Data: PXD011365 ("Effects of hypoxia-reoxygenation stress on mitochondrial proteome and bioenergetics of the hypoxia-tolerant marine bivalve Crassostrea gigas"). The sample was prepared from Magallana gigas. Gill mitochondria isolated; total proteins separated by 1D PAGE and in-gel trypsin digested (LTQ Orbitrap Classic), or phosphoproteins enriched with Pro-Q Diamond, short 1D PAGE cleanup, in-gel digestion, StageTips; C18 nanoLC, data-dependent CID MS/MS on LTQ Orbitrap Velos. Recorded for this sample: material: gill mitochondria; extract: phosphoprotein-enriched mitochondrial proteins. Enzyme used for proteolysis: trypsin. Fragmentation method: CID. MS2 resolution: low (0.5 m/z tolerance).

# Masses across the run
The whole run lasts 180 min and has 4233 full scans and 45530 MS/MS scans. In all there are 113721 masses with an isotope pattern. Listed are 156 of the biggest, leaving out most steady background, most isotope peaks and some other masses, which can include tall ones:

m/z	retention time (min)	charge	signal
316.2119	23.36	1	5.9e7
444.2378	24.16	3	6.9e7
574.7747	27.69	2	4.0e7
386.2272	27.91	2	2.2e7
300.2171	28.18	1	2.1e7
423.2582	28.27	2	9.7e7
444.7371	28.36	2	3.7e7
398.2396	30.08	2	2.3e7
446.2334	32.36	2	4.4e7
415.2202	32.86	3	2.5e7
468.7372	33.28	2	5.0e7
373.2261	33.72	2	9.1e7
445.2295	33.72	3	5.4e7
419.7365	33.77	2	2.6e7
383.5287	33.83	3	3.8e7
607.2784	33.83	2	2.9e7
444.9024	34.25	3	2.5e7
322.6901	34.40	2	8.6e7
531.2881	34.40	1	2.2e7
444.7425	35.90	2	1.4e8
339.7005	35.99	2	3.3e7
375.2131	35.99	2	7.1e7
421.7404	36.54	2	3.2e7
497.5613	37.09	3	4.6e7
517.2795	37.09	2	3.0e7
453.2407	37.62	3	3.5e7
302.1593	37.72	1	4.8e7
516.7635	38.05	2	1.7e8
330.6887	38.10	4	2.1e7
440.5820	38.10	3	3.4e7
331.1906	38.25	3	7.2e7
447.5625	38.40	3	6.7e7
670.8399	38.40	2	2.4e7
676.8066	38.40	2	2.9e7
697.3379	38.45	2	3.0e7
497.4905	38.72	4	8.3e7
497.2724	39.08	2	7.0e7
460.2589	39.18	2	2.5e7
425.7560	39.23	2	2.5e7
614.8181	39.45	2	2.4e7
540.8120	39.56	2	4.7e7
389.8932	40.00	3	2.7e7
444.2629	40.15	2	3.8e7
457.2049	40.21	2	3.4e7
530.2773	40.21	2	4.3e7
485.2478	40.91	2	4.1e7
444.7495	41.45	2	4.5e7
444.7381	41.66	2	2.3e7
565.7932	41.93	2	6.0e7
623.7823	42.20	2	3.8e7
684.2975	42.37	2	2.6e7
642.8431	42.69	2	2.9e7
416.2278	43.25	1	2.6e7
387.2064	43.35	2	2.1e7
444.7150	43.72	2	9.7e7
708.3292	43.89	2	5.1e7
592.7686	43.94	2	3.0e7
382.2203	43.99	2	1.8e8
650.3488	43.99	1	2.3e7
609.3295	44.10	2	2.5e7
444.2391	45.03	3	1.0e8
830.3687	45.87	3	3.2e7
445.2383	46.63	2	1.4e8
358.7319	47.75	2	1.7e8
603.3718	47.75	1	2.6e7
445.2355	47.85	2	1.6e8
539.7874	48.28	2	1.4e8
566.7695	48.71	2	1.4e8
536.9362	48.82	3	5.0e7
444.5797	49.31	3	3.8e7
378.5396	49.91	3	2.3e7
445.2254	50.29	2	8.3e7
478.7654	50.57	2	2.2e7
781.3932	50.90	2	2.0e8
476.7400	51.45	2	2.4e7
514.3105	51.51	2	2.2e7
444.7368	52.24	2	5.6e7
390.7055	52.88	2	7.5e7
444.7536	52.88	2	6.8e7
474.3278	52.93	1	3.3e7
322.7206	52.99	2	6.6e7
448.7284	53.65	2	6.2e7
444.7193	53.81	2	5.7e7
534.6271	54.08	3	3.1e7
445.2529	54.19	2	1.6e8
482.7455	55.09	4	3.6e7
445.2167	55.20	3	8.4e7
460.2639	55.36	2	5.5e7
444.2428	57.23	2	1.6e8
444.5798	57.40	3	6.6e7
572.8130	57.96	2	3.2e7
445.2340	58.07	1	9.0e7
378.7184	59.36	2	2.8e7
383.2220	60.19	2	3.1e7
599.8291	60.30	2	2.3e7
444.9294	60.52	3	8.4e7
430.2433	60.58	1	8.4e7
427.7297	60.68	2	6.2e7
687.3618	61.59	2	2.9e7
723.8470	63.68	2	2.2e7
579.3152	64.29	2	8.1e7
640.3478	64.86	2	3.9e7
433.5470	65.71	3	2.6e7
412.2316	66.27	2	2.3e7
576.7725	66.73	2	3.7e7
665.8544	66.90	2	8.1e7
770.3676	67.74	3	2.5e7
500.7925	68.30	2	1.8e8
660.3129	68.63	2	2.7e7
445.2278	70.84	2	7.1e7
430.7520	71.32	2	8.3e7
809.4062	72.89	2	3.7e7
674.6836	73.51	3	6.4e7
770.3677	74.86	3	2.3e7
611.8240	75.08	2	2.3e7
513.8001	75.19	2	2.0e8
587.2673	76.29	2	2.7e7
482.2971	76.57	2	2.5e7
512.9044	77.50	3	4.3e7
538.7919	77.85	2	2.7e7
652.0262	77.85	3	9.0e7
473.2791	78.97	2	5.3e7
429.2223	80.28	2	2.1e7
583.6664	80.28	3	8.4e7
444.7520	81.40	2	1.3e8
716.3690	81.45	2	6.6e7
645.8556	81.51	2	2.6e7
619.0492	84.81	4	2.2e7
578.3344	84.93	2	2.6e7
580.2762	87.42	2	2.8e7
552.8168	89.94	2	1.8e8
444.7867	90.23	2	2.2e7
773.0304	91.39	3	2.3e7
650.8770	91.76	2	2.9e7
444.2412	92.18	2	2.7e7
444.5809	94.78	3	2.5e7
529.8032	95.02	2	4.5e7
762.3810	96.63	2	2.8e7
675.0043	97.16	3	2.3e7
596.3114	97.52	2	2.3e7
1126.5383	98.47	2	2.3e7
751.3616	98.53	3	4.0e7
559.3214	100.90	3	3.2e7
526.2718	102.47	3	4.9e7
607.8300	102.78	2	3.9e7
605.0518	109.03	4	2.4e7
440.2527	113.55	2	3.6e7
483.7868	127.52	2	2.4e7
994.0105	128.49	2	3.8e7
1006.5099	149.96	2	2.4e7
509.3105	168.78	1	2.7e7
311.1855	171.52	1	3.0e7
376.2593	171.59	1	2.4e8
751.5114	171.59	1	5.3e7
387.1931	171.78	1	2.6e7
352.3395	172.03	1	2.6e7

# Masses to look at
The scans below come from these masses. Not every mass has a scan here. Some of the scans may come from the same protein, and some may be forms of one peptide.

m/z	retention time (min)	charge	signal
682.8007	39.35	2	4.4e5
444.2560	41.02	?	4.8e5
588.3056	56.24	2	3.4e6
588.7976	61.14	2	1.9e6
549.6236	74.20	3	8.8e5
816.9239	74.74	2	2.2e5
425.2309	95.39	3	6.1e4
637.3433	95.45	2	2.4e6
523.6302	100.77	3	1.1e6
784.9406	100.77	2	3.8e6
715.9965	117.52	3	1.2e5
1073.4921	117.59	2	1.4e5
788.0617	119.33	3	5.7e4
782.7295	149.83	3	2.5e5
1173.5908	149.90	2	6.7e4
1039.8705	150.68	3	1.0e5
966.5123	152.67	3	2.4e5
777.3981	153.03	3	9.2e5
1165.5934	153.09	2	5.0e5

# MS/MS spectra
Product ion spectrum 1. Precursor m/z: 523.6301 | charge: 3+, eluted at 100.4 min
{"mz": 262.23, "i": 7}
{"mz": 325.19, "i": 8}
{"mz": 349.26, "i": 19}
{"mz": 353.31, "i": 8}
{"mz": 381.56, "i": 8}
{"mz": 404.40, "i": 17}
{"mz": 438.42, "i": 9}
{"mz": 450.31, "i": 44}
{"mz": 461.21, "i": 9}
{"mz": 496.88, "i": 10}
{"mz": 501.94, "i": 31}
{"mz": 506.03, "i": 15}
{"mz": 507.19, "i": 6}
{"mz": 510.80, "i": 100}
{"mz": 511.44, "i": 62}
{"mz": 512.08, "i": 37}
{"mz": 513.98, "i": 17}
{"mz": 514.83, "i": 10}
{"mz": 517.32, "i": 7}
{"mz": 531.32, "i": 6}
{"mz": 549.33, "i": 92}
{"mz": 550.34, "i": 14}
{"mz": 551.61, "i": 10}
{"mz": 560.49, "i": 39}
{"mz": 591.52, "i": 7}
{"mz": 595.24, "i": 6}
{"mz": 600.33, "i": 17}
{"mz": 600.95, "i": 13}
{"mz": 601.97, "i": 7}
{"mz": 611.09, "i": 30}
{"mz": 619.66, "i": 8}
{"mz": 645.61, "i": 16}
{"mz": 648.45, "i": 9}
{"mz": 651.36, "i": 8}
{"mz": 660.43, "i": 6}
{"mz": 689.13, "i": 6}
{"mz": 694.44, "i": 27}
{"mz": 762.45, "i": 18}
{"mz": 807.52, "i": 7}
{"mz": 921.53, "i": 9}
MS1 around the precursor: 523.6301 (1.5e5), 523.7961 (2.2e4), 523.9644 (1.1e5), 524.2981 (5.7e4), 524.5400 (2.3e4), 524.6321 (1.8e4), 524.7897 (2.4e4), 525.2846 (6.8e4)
Peak annotations: y2 (262.23), y3 (349.26), y4 (450.31), y5 (549.33), y6 (648.45), y7 (762.45), y8^2+ (438.42), y12^2+ (600.33), b7 (595.24), b8 (694.44), b9 (807.52), b9^2+ (404.40), b10 (921.53), b10^2+ (461.21), b11^2+ (510.80), b12^2+ (560.49), b13^2+ (611.09), y5-H2O (531.32), y12-H2O^2+ (591.52), b4-NH3 (353.31), b11-H2O^2+ (501.94), b14-H2O^2+ (645.61), b15-H2O^2+ (689.13), b12-H2O^2+ or y11^2+ (551.61), y5 isotope (550.34)
Suggested sequence: QAGIPAGVLNVVTSSR (near certain)

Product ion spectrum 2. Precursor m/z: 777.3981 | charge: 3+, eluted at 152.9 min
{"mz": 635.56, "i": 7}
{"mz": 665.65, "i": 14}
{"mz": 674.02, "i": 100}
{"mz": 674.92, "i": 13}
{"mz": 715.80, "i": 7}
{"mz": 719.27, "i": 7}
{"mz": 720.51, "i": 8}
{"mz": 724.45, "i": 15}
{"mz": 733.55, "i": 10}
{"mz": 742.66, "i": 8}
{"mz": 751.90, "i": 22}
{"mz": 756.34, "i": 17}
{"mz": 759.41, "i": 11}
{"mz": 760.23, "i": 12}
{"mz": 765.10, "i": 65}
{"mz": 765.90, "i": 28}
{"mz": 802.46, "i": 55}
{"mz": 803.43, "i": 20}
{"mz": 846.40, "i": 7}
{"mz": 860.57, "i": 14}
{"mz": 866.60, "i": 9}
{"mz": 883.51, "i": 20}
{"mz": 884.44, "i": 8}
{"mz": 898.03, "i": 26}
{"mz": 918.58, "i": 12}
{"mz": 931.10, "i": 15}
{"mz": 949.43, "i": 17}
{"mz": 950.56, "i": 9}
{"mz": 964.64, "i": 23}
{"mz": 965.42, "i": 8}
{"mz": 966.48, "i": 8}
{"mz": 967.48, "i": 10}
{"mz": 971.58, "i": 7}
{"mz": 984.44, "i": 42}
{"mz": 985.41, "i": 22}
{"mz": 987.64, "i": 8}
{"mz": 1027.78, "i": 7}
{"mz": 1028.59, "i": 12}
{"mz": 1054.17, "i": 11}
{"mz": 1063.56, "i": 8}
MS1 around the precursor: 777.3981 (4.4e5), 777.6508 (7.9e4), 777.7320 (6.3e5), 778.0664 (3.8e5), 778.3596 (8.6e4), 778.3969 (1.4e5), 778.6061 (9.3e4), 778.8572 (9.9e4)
Peak annotations: y7 (802.46), y8 (949.43), y11^2+ (674.02), y12^2+ (724.45), y14^2+ (846.40), y16^2+ (918.58), b9 (883.51), b10 (984.44), b14^2+ (765.10), b18^2+ (971.58), y18-H2O^2+ (987.64), y7 isotope (803.43), b9 isotope (884.44), y8 isotope (950.56), b10 isotope (985.41)
Suggested sequence: QPIGVSGMITPWNFPNAMITR (very likely)

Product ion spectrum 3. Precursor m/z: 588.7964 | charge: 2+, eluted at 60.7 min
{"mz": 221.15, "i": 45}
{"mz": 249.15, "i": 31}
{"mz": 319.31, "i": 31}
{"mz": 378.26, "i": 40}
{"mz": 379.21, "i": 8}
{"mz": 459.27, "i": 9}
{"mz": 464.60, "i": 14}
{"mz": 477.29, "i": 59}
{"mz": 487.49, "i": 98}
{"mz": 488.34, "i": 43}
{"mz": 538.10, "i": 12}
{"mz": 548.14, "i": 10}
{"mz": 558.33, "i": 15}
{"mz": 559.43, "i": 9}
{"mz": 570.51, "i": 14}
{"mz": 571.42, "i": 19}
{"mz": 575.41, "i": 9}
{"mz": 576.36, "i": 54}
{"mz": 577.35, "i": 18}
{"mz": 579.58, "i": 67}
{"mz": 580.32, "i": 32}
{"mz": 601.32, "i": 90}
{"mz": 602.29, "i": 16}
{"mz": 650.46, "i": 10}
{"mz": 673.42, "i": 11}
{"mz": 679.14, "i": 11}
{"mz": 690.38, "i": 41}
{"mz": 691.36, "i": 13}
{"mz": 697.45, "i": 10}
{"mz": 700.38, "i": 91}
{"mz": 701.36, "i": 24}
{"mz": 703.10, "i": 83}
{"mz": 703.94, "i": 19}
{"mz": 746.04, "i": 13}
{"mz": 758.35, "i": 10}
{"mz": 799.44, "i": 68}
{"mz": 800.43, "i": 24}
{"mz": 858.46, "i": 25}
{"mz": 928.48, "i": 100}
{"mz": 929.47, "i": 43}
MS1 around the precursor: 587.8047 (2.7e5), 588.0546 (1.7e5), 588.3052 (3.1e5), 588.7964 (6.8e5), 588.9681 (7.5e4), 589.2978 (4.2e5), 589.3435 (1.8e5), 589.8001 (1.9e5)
Peak annotations: y3 (319.31), y6 (601.32), y7 (700.38), y8 (799.44), y9 (928.48), b2 (249.15), b3 (378.26), b4 (477.29), b5 (576.36), b6 (690.38), b8 (858.46), b4-H2O (459.27), b5-H2O (558.33), b6-NH3 (673.42), a2 (221.15), parent-H2O^2+ (579.58), b3 isotope (379.21), b5 isotope (577.35), y6 isotope (602.29), b6 isotope (691.36), y7 isotope (701.36), y8 isotope (800.43), y9 isotope (929.47)
Suggested sequence: TFEVVNPAN[+0.9840]GK (very likely)

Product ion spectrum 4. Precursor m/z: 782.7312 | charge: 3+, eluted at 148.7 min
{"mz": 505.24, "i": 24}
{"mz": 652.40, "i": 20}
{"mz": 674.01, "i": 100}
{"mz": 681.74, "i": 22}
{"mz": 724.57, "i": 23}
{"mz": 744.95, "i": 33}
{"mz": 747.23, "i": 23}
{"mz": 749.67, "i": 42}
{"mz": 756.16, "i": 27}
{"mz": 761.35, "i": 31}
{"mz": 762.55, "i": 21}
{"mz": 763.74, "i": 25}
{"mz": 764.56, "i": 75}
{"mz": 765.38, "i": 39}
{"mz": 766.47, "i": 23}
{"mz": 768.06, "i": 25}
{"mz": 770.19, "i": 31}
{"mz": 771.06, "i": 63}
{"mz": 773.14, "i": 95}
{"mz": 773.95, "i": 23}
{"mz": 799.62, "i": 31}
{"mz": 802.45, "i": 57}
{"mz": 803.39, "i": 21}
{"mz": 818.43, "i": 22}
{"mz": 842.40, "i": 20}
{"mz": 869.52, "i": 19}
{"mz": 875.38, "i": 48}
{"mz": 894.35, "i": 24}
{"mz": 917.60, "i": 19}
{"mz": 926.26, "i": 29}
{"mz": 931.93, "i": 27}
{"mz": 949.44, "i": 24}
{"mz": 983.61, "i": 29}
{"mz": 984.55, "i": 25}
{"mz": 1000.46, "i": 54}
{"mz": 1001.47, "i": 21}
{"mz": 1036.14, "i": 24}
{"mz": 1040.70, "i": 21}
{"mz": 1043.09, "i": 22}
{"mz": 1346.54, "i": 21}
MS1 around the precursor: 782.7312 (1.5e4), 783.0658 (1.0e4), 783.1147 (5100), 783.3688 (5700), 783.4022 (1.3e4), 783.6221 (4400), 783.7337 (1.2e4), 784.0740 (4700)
Relative to scan 2, this peptide measures about 16.00 Da heavier. Recurring here: that scan's y7, y8, y11^2+ and y12^2+. Moved by the same mass, divided by the ion's charge: that scan's b10 to 1000.46, b14^2+ to 773.14, y16^2+ to 926.26.
Peak annotations: y7 (802.45), y8 (949.44), y11 (1346.54), y11^2+ (674.01), y12^2+ (724.57), y16^2+ (926.26), b10 (1000.46), b14^2+ (773.14), b19^2+ (1036.14), y16-H2O^2+ (917.60), b16-H2O^2+ (869.52), y7 isotope (803.39), b10 isotope (1001.47)
Suggested sequence: QPIGVSGM[+15.9949]ITPWNFPNAMITR (very likely)

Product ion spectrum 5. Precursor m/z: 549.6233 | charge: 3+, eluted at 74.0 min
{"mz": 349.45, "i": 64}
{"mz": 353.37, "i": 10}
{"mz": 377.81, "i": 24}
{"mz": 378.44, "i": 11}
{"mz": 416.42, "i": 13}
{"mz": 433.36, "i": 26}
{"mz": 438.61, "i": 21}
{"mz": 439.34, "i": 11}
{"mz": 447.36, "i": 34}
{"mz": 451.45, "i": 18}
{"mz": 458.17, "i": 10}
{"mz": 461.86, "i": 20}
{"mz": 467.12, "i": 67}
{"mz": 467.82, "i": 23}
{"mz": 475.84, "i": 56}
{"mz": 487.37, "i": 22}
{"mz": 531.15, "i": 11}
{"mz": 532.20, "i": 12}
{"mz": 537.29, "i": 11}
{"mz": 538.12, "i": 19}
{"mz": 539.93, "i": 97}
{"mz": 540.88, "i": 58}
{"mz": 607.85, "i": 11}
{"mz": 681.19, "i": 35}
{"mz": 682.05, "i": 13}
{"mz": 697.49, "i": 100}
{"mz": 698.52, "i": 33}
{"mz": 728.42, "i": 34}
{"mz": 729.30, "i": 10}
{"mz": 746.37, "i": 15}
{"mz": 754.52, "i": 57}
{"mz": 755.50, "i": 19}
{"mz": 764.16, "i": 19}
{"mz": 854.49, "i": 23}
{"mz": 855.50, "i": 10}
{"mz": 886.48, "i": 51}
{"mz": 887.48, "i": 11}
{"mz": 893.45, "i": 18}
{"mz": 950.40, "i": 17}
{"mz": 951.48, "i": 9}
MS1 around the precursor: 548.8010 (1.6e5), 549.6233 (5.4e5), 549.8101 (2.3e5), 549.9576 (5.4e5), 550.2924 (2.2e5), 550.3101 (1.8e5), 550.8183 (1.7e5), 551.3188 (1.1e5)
Peak annotations: y4 (416.42), y5 (487.37), y7 (697.49), y7^2+ (349.45), y8 (754.52), y8^2+ (377.81), y9^2+ (451.45), b6 (746.37), b7 (893.45), b7^2+ (447.36), b8 (950.40), b8^2+ (475.84), y7 isotope (698.52), y8 isotope (755.50), b8 isotope (951.48)
Suggested sequence: C[+71.0371]AKEENFGPIAGVIK (long shot)

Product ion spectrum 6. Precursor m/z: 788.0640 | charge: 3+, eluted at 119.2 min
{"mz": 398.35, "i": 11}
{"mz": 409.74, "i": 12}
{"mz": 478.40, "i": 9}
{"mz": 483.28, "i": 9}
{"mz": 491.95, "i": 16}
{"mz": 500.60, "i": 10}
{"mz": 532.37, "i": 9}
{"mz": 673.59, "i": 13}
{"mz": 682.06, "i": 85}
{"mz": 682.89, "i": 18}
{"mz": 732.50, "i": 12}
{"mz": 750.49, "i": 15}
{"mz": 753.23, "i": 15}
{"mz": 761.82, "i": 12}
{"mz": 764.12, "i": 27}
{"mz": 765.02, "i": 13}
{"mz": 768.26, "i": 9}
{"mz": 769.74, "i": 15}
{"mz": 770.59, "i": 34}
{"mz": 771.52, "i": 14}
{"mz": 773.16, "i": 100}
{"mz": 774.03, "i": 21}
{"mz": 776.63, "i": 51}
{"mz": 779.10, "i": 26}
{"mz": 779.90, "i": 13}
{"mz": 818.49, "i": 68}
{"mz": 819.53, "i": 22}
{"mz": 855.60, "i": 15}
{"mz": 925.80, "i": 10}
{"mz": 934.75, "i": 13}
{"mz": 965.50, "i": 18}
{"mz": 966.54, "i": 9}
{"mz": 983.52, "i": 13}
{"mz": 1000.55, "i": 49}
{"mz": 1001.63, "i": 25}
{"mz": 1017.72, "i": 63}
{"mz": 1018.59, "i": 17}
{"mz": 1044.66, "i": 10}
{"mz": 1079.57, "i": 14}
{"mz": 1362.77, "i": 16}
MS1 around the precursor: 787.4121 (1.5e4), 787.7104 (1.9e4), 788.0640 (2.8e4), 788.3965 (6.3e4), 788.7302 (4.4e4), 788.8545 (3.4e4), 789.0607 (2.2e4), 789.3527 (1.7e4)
Compared with scan 4, the neutral mass is about 16.00 Da heavier. Recurring here: scan 4's b10 and b14^2+. Shifted by that mass, divided by the ion's charge: scan 4's y7 to 818.49, y8 to 965.50, y11 to 1362.77, y11^2+ to 682.06, y12^2+ to 732.50.
Peak annotations: y7 (818.49), y7^2+ (409.74), y8 (965.50), y8^2+ (483.28), y9 (1079.57), y11 (1362.77), y11^2+ (682.06), y12^2+ (732.50), y16^2+ (934.75), b10 (1000.55), b14^2+ (773.16), b5-NH3 (478.40), b10-H2O^2+ (491.95), b14-H2O^2+ (764.12), y7 isotope (819.53), y8 isotope (966.54), b10 isotope (1001.63)
Suggested sequence: QPIGVSGM[+15.9949]ITPWNFPNAM[+15.9949]ITR (very likely)

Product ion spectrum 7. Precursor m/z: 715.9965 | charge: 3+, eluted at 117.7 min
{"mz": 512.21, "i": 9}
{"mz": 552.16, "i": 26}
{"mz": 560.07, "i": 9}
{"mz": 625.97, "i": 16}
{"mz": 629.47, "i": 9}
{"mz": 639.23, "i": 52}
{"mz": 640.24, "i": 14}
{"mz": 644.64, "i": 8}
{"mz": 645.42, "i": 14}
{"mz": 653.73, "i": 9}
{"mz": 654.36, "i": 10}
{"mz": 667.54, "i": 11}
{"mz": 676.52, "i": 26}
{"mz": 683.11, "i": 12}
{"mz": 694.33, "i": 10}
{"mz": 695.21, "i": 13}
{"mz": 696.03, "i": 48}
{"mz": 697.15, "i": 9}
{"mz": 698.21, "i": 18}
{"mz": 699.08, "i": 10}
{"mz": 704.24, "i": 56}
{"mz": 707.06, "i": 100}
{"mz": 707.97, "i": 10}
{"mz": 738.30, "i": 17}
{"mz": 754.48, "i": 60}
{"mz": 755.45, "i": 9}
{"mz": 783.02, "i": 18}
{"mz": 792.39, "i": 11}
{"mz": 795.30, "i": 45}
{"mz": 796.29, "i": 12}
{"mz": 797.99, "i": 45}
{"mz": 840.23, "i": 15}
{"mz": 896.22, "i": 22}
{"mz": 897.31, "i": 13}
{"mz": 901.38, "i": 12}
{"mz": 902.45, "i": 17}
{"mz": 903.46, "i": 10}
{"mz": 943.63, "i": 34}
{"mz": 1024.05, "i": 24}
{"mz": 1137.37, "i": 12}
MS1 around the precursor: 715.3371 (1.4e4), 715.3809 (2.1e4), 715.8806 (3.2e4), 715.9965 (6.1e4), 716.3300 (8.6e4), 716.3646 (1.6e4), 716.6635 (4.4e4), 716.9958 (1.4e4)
Peak annotations: y4 (552.16), y5 (639.23), y6 (738.30), y7 (795.30), y8 (896.22), y12^2+ (653.73), b8 (840.23), b12^2+ (625.97), b13^2+ (676.52), b15^2+ (754.48), b16^2+ (797.99), b14-H2O^2+ (696.03), y5 isotope (640.24), y7 isotope (796.29), y8 isotope (897.31)
Suggested sequence: STGGNFFEPTVLTGVSDDM[+15.9949]R (very likely)

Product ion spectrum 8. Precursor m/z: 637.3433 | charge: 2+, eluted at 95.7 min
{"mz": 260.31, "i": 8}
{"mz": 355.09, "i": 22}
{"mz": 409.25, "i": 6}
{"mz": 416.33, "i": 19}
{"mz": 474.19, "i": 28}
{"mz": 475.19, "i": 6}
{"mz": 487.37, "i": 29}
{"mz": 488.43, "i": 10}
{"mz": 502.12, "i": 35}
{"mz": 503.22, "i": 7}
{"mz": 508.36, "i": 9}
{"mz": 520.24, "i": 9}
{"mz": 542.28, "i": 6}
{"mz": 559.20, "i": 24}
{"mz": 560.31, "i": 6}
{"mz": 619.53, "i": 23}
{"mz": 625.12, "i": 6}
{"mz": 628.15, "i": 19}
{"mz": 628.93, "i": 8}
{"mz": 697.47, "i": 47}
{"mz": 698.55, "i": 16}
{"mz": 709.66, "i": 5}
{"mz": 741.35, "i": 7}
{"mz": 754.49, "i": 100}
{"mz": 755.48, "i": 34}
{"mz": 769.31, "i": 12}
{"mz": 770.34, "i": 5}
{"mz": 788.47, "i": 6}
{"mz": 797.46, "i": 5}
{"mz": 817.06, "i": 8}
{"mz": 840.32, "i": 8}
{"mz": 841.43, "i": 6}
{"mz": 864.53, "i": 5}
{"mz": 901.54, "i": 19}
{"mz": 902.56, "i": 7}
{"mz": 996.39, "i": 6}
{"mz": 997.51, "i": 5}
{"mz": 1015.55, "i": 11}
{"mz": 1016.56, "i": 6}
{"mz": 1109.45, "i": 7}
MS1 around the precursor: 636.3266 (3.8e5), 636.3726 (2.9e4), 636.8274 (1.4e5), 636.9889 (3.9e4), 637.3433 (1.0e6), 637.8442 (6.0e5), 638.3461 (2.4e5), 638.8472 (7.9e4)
Peak annotations: y2 (260.31), y4 (416.33), y5 (487.37), y7 (697.47), y8 (754.49), y9 (901.54), y10 (1015.55), y10^2+ (508.36), b4 (520.24), b3-H2O (355.09), b4-H2O (502.12), b5-H2O (559.20), b7-H2O (769.31), b8-H2O (840.32), b10-H2O (996.39), b11-H2O (1109.45), parent-H2O^2+ (628.15), y5 isotope (488.43), y7 isotope (698.55), y8 isotope (755.48), y9 isotope (902.56), y10 isotope (1016.56)
Suggested sequence: EENFGPIAGVIK (near certain)

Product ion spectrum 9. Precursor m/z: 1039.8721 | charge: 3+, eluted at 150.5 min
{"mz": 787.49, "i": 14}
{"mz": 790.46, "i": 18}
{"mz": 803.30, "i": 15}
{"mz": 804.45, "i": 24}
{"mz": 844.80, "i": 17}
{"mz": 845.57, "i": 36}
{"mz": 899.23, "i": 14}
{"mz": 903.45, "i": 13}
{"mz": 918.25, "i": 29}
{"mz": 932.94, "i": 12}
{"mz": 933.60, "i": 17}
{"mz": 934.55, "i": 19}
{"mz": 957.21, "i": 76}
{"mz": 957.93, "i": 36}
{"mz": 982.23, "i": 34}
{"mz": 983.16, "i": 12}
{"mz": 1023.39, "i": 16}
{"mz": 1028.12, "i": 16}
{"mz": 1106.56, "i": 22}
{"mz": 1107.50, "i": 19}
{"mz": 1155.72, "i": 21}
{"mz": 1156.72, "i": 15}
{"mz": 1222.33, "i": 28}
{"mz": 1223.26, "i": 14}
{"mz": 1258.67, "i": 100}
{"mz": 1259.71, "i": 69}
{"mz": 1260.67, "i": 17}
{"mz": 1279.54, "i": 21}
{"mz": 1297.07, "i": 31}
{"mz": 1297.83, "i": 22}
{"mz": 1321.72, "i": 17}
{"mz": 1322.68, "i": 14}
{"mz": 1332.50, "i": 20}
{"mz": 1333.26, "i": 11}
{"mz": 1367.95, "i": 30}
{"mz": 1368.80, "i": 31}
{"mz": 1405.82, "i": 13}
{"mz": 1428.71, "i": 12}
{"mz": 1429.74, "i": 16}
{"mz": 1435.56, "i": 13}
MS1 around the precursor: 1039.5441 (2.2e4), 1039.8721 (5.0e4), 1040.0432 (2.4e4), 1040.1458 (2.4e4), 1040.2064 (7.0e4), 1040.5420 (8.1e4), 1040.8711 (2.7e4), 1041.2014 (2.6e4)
Peak annotations: y7 (790.46), y8 (903.45), y12 (1321.72), y17^2+ (918.25), y18^2+ (982.23), y24^2+ (1297.07), y25^2+ (1332.50), y26^2+ (1367.95), b13 (1155.72), b19^2+ (899.23), y13-NH3 (1405.82), b13 isotope (1156.72), y12 isotope (1322.68)
Suggested sequence: AGAAIAAGC[+57.0215]TVVLKPAEDTPYSALALC[+57.0215]DLAK (very likely)

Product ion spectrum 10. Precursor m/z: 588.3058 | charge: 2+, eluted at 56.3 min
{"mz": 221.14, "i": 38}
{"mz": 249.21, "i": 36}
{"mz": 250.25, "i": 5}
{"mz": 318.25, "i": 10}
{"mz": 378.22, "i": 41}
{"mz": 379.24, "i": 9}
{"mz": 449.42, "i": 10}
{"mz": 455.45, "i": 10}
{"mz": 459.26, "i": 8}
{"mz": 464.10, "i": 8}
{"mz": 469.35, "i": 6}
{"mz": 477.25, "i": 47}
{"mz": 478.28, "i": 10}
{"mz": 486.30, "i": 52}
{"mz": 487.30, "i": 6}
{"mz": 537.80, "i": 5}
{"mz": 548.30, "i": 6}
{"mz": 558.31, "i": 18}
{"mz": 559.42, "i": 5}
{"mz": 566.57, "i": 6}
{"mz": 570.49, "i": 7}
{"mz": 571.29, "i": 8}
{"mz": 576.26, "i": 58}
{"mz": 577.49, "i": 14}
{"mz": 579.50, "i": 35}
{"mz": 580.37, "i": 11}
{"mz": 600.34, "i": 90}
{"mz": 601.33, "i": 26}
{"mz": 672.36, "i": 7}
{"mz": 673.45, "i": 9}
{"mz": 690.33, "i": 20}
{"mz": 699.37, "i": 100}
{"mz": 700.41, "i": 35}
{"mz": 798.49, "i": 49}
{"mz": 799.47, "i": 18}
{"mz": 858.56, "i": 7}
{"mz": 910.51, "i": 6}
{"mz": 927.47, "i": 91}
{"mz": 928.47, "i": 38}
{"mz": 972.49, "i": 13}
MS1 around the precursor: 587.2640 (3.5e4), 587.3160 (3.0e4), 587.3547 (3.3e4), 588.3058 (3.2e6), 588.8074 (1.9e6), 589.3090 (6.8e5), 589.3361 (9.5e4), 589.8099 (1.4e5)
Against scan 3, this peptide measures about 0.98 Da lighter. The peaks in common include scan 3's b2, b3, b4, b5, b6 and b8.
Peak annotations: y3 (318.25), y5 (486.30), y6 (600.34), y7 (699.37), y8 (798.49), y9 (927.47), y10^2+ (537.80), b2 (249.21), b3 (378.22), b4 (477.25), b5 (576.26), b6 (690.33), b8 (858.56), b9 (972.49), y5-NH3 (469.35), y9-NH3 (910.51), y9-H2O^2+ (455.45), b4-H2O (459.26), b5-H2O (558.31), b6-H2O (672.36), a2 (221.14), a5 (548.30), parent-H2O^2+ (579.50), b3 isotope (379.24), b4 isotope (478.28), y5 isotope (487.30), b5-H2O isotope (559.42), y6 isotope (601.33), y7 isotope (700.41), y8 isotope (799.47), y9 isotope (928.47)
Suggested sequence: TFEVVNPANGK (near certain)

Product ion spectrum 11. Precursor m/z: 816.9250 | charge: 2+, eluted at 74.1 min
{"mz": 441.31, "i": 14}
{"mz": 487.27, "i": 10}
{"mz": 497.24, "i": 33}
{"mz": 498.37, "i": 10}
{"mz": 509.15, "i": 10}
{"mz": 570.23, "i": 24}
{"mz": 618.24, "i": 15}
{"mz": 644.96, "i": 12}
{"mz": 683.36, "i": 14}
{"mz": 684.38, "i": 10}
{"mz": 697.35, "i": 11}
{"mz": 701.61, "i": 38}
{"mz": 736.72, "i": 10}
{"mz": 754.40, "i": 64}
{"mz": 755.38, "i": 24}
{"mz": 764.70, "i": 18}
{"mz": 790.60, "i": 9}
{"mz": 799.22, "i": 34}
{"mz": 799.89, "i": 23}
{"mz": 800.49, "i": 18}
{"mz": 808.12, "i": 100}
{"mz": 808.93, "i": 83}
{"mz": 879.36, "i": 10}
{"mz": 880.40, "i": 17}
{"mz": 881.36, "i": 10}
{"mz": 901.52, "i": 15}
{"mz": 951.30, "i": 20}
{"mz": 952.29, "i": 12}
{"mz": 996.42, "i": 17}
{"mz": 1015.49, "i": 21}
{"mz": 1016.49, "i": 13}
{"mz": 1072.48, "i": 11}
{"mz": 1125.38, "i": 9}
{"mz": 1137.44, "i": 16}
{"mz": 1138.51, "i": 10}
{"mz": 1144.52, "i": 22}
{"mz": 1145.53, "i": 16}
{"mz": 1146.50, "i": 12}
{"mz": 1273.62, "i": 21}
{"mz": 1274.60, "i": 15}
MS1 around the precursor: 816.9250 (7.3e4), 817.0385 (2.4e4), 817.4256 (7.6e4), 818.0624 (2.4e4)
Compared with scan 8, this peptide measures about 359.16 Da heavier. The peaks in common include scan 8's y5, y7, y8, y9 and y10. Moved by the same mass: scan 8's b4 to 879.36 (b7 here).
Peak annotations: y5 (487.27), y7 (697.35), y8 (754.40), y9 (901.52), y10 (1015.49), y11 (1144.52), y12 (1273.62), y13^2+ (701.61), b5 (618.24), b7 (879.36), parent-H2O^2+ (808.12), y8 isotope (755.38), y10 isotope (1016.49), y11 isotope (1145.53)
Suggested sequence: C[+57.0215]AKEENFGPIAGVIK (near certain)

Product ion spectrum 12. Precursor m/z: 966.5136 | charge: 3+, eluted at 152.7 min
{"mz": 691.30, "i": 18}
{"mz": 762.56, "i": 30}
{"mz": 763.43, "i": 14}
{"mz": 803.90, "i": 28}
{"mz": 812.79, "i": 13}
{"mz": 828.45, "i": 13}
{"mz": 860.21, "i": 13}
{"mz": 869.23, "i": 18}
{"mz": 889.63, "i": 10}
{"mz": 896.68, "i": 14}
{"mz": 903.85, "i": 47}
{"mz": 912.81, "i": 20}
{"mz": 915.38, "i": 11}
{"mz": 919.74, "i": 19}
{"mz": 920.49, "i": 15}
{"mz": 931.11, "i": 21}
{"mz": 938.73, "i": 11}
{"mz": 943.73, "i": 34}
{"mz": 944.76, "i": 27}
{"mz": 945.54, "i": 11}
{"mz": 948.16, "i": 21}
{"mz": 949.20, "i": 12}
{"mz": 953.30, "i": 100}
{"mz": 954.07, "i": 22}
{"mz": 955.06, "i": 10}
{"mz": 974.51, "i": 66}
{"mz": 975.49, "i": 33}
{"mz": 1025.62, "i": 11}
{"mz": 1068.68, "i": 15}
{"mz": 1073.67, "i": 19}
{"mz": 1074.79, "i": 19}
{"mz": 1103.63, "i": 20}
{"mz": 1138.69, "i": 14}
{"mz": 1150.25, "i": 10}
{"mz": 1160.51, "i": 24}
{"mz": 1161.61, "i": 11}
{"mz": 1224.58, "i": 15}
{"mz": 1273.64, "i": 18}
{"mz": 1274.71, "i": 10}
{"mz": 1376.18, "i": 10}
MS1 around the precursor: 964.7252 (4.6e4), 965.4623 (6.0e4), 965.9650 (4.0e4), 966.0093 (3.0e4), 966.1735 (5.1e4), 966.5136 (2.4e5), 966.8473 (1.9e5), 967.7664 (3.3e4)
Peak annotations: y6 (691.30), y7 (762.56), y9 (974.51), y10 (1073.67), y11 (1160.51), y12 (1273.64), y18^2+ (915.38), b10 (1068.68), b12 (1224.58), b16^2+ (812.79), b17^2+ (869.23), b18^2+ (912.81), b22^2+ (1103.63), b27^2+ (1376.18), b19-H2O^2+ (953.30), y7 isotope (763.43), y9 isotope (975.49), y11 isotope (1161.61), y12 isotope (1274.71)
Suggested sequence: VAERLETGLVGVNEGVISVPDAPFGGWK via the M+1 peak (likely); or VAERLETGLVGVN[+0.9840]EGVISVPDAPFGGWK (long shot)
A deamidated peptide is hard to tell from a heavier isotope of the unmodified one.

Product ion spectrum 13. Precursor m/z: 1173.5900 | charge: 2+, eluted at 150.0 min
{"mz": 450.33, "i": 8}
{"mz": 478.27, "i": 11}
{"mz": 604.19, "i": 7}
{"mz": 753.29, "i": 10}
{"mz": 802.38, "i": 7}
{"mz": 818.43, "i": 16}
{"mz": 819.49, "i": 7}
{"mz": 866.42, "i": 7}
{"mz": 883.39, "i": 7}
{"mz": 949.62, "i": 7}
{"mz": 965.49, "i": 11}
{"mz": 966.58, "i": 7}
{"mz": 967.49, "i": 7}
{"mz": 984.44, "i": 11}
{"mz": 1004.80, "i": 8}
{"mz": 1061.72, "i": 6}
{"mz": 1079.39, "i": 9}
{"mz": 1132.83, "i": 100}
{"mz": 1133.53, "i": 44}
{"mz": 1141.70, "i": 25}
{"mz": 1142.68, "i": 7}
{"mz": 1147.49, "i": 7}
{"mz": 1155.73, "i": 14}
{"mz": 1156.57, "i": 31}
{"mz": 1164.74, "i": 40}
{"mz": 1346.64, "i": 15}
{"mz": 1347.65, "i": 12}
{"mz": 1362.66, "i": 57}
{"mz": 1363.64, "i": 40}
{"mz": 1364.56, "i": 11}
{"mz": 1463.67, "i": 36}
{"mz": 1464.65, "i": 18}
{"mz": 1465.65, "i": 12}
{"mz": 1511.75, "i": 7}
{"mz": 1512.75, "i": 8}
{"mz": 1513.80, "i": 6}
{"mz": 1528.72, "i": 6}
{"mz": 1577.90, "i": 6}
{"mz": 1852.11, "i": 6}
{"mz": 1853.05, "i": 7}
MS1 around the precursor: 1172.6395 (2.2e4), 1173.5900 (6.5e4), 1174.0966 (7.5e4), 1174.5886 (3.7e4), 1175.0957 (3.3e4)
Against scan 6, this peptide measures about 16.00 Da lighter. Shared peaks include that scan's y7, y8, y9 and y11. Shifted by that mass: that scan's b10 to 984.44.
Peak annotations: y7 (818.43), y8 (965.49), y9 (1079.39), y11 (1362.66), y12 (1463.67), y18^2+ (1004.80), b9 (883.39), b10 (984.44), b14 (1528.72), b5-NH3 (478.27), b8-NH3 (753.29), b9-NH3 (866.42), b10-NH3 (967.49), b14-NH3 (1511.75), parent-H2O^2+ (1164.74), y7 isotope (819.49), y11 isotope (1363.64), y12 isotope (1464.65), b14-NH3 isotope (1512.75)
Suggested sequence: QPIGVSGMITPWNFPNAM[+15.9949]ITR (very likely)

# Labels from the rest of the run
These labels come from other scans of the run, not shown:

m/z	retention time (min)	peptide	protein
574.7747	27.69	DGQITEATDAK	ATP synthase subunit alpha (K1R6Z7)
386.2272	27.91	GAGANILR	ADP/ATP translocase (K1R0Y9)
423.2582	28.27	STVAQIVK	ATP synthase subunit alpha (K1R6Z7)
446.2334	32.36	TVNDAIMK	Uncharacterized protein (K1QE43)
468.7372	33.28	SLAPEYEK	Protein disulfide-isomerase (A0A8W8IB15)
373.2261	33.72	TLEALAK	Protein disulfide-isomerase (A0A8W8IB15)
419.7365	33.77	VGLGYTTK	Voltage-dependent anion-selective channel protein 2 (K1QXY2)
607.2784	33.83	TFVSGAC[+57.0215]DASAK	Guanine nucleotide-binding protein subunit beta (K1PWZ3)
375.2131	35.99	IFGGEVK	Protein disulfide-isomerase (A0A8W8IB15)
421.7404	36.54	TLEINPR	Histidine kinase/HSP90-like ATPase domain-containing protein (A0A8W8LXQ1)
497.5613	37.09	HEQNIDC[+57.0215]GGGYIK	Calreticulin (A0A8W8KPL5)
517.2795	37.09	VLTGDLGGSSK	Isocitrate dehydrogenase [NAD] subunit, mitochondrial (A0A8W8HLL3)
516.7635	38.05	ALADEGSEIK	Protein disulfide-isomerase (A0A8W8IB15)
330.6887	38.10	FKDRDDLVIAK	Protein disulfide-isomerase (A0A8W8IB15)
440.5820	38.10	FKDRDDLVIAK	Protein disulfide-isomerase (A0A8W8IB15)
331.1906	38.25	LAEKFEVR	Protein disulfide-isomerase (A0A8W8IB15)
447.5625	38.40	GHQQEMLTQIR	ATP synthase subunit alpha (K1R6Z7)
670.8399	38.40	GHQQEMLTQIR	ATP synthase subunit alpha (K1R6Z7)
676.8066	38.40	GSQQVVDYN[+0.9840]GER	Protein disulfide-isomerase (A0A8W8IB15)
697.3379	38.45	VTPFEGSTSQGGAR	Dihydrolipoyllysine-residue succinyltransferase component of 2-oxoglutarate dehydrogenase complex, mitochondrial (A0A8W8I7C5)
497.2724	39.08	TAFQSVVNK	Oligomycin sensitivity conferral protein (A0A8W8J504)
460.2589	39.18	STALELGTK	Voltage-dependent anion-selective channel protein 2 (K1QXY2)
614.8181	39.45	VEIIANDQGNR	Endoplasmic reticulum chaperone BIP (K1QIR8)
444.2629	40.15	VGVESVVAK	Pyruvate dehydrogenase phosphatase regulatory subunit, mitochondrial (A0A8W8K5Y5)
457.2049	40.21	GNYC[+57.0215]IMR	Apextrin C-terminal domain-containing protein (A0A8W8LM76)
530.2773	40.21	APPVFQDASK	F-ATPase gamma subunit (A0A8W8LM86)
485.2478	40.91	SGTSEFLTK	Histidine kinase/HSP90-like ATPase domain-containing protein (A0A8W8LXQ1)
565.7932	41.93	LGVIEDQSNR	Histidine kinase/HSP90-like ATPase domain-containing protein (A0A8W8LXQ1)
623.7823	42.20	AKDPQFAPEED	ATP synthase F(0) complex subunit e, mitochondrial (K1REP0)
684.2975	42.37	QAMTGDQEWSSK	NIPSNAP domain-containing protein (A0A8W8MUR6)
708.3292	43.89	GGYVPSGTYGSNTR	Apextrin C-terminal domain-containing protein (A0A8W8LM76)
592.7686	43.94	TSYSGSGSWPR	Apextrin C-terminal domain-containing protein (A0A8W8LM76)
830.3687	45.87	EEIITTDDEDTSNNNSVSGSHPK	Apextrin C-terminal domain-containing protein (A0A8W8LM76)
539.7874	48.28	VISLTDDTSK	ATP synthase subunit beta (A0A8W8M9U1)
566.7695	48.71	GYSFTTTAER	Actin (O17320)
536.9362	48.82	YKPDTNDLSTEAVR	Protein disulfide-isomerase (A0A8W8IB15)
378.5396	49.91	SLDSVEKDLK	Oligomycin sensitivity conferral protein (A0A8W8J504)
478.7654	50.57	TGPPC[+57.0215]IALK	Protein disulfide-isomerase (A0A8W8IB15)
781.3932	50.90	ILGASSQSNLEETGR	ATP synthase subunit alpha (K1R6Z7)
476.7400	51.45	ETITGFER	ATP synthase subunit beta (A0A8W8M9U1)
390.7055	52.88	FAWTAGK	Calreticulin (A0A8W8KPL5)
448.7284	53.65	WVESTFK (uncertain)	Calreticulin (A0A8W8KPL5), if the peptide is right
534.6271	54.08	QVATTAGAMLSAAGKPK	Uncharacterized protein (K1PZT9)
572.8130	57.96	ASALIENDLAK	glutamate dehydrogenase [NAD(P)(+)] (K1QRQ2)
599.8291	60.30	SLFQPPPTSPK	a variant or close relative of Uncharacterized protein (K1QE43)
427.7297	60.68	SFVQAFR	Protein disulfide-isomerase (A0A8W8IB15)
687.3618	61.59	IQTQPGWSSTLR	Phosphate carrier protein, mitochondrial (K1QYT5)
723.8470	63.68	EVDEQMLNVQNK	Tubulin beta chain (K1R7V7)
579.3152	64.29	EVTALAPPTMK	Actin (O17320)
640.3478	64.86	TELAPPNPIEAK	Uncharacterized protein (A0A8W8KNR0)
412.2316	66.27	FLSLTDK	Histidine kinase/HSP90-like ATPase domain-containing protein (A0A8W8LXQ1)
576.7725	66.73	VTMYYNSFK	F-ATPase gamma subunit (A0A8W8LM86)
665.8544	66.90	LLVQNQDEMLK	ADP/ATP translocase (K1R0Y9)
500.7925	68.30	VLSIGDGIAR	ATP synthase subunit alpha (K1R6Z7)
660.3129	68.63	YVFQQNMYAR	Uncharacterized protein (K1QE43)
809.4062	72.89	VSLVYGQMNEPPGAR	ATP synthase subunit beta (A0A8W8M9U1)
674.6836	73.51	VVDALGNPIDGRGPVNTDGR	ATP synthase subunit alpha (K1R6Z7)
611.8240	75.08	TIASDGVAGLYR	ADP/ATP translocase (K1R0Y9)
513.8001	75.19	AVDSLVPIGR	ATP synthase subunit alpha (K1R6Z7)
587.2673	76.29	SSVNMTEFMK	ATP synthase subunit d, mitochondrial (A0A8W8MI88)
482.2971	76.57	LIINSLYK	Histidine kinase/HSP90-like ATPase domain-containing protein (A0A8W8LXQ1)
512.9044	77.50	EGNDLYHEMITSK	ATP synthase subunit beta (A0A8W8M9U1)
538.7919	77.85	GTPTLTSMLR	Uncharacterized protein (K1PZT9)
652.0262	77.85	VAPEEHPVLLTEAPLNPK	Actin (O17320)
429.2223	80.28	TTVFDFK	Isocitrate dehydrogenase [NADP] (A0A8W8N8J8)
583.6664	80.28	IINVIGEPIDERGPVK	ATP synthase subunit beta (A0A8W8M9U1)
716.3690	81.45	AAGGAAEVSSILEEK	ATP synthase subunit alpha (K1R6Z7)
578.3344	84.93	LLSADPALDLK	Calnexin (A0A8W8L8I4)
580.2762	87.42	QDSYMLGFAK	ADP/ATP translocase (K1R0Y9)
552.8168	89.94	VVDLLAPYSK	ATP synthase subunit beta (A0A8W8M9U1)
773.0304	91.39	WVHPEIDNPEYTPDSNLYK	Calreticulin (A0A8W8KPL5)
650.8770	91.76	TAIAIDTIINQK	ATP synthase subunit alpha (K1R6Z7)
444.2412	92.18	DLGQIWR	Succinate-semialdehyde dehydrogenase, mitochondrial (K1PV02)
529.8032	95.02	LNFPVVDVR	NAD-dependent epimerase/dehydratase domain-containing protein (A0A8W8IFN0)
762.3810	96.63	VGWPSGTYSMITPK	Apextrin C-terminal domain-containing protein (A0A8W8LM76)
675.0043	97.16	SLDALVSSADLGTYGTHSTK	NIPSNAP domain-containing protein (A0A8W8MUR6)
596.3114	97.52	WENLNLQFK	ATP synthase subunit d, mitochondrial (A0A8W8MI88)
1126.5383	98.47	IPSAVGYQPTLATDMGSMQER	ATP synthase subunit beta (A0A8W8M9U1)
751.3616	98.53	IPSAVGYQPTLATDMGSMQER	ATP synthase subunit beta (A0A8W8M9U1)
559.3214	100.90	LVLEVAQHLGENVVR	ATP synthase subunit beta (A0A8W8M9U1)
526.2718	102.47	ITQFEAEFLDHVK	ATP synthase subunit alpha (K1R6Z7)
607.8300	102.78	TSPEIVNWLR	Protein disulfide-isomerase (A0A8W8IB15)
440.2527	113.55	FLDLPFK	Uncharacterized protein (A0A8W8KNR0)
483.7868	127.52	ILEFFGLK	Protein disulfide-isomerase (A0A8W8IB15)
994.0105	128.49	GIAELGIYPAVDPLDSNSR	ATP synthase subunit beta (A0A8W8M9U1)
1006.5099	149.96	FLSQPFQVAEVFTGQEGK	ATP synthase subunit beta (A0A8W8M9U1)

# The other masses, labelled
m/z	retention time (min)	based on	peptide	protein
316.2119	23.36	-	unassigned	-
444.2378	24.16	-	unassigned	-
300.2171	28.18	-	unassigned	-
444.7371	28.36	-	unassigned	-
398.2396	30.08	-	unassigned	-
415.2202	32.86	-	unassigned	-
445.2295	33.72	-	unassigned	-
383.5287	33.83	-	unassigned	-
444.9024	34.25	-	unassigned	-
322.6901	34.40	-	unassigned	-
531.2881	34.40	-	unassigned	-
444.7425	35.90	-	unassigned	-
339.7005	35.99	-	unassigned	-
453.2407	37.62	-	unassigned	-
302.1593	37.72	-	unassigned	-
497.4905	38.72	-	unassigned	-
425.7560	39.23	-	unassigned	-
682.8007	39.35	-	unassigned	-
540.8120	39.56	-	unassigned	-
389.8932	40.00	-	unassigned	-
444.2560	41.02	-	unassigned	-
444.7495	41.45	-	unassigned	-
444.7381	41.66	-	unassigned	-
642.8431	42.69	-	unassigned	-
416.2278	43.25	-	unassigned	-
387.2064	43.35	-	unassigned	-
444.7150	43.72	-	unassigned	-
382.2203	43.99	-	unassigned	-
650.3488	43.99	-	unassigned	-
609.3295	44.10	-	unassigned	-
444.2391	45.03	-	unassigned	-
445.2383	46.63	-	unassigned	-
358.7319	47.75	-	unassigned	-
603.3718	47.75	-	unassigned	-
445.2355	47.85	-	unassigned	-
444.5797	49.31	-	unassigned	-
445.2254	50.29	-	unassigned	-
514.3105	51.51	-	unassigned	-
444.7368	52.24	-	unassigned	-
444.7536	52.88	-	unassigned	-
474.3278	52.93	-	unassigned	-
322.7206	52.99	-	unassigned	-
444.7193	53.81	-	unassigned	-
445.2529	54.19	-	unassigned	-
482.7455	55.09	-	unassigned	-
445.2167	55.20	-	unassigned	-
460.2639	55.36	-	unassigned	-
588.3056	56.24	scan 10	TFEVVNPANGK	Succinate-semialdehyde dehydrogenase, mitochondrial (K1PV02)
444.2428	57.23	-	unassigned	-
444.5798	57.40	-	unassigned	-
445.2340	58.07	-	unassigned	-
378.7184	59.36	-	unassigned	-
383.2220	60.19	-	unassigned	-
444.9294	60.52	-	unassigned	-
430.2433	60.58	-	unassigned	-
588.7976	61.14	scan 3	TFEVVNPAN[+0.9840]GK	Succinate-semialdehyde dehydrogenase, mitochondrial (K1PV02)
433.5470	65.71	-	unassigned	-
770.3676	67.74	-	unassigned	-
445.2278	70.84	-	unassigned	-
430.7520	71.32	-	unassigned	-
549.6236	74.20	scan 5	C[+71.0371]AKEENFGPIAGVIK (only a guess)	Succinate-semialdehyde dehydrogenase, mitochondrial (K1PV02), if the peptide is right
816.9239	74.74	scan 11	C[+57.0215]AKEENFGPIAGVIK	Succinate-semialdehyde dehydrogenase, mitochondrial (K1PV02)
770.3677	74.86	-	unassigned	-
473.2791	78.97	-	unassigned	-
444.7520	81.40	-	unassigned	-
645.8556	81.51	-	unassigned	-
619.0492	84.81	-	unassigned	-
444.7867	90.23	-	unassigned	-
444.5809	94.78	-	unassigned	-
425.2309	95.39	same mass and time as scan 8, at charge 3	EENFGPIAGVIK	Succinate-semialdehyde dehydrogenase, mitochondrial (K1PV02)
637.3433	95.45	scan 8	EENFGPIAGVIK	Succinate-semialdehyde dehydrogenase, mitochondrial (K1PV02)
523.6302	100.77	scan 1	QAGIPAGVLNVVTSSR	Succinate-semialdehyde dehydrogenase, mitochondrial (K1PV02)
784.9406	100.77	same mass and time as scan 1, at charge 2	QAGIPAGVLNVVTSSR	Succinate-semialdehyde dehydrogenase, mitochondrial (K1PV02)
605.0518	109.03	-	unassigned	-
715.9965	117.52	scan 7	STGGNFFEPTVLTGVSDDM[+15.9949]R	Succinate-semialdehyde dehydrogenase, mitochondrial (K1PV02)
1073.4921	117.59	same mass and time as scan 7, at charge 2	STGGNFFEPTVLTGVSDDM[+15.9949]R	Succinate-semialdehyde dehydrogenase, mitochondrial (K1PV02)
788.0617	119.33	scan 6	QPIGVSGM[+15.9949]ITPWNFPNAM[+15.9949]ITR	Succinate-semialdehyde dehydrogenase, mitochondrial (K1PV02)
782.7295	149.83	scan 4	QPIGVSGM[+15.9949]ITPWNFPNAMITR	Succinate-semialdehyde dehydrogenase, mitochondrial (K1PV02)
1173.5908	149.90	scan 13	QPIGVSGMITPWNFPNAM[+15.9949]ITR	Succinate-semialdehyde dehydrogenase, mitochondrial (K1PV02)
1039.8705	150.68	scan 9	AGAAIAAGC[+57.0215]TVVLKPAEDTPYSALALC[+57.0215]DLAK	Succinate-semialdehyde dehydrogenase, mitochondrial (K1PV02)
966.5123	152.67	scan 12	VAERLETGLVGVNEGVISVPDAPFGGWK via the M+1 peak (uncertain)	Succinate-semialdehyde dehydrogenase, mitochondrial (K1PV02)
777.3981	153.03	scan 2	QPIGVSGMITPWNFPNAMITR	Succinate-semialdehyde dehydrogenase, mitochondrial (K1PV02)
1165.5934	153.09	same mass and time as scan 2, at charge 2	QPIGVSGMITPWNFPNAMITR	Succinate-semialdehyde dehydrogenase, mitochondrial (K1PV02)
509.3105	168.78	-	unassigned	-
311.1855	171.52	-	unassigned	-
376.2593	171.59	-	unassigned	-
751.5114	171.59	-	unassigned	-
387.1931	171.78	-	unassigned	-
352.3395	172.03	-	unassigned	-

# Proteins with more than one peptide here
- Scans 1, 2, 3, 4, 6, 7, 8, 9, 10, 11, 12 and 13: 8 peptides of Succinate-semialdehyde dehydrogenase, mitochondrial (CGI_10008392, K1PV02, Magallana gigas). These scans cover residues 61-71, 179-199, 201-247, 418-432, 465-492 and 581-600 of its 702 residues. Scan 5 may belong here too.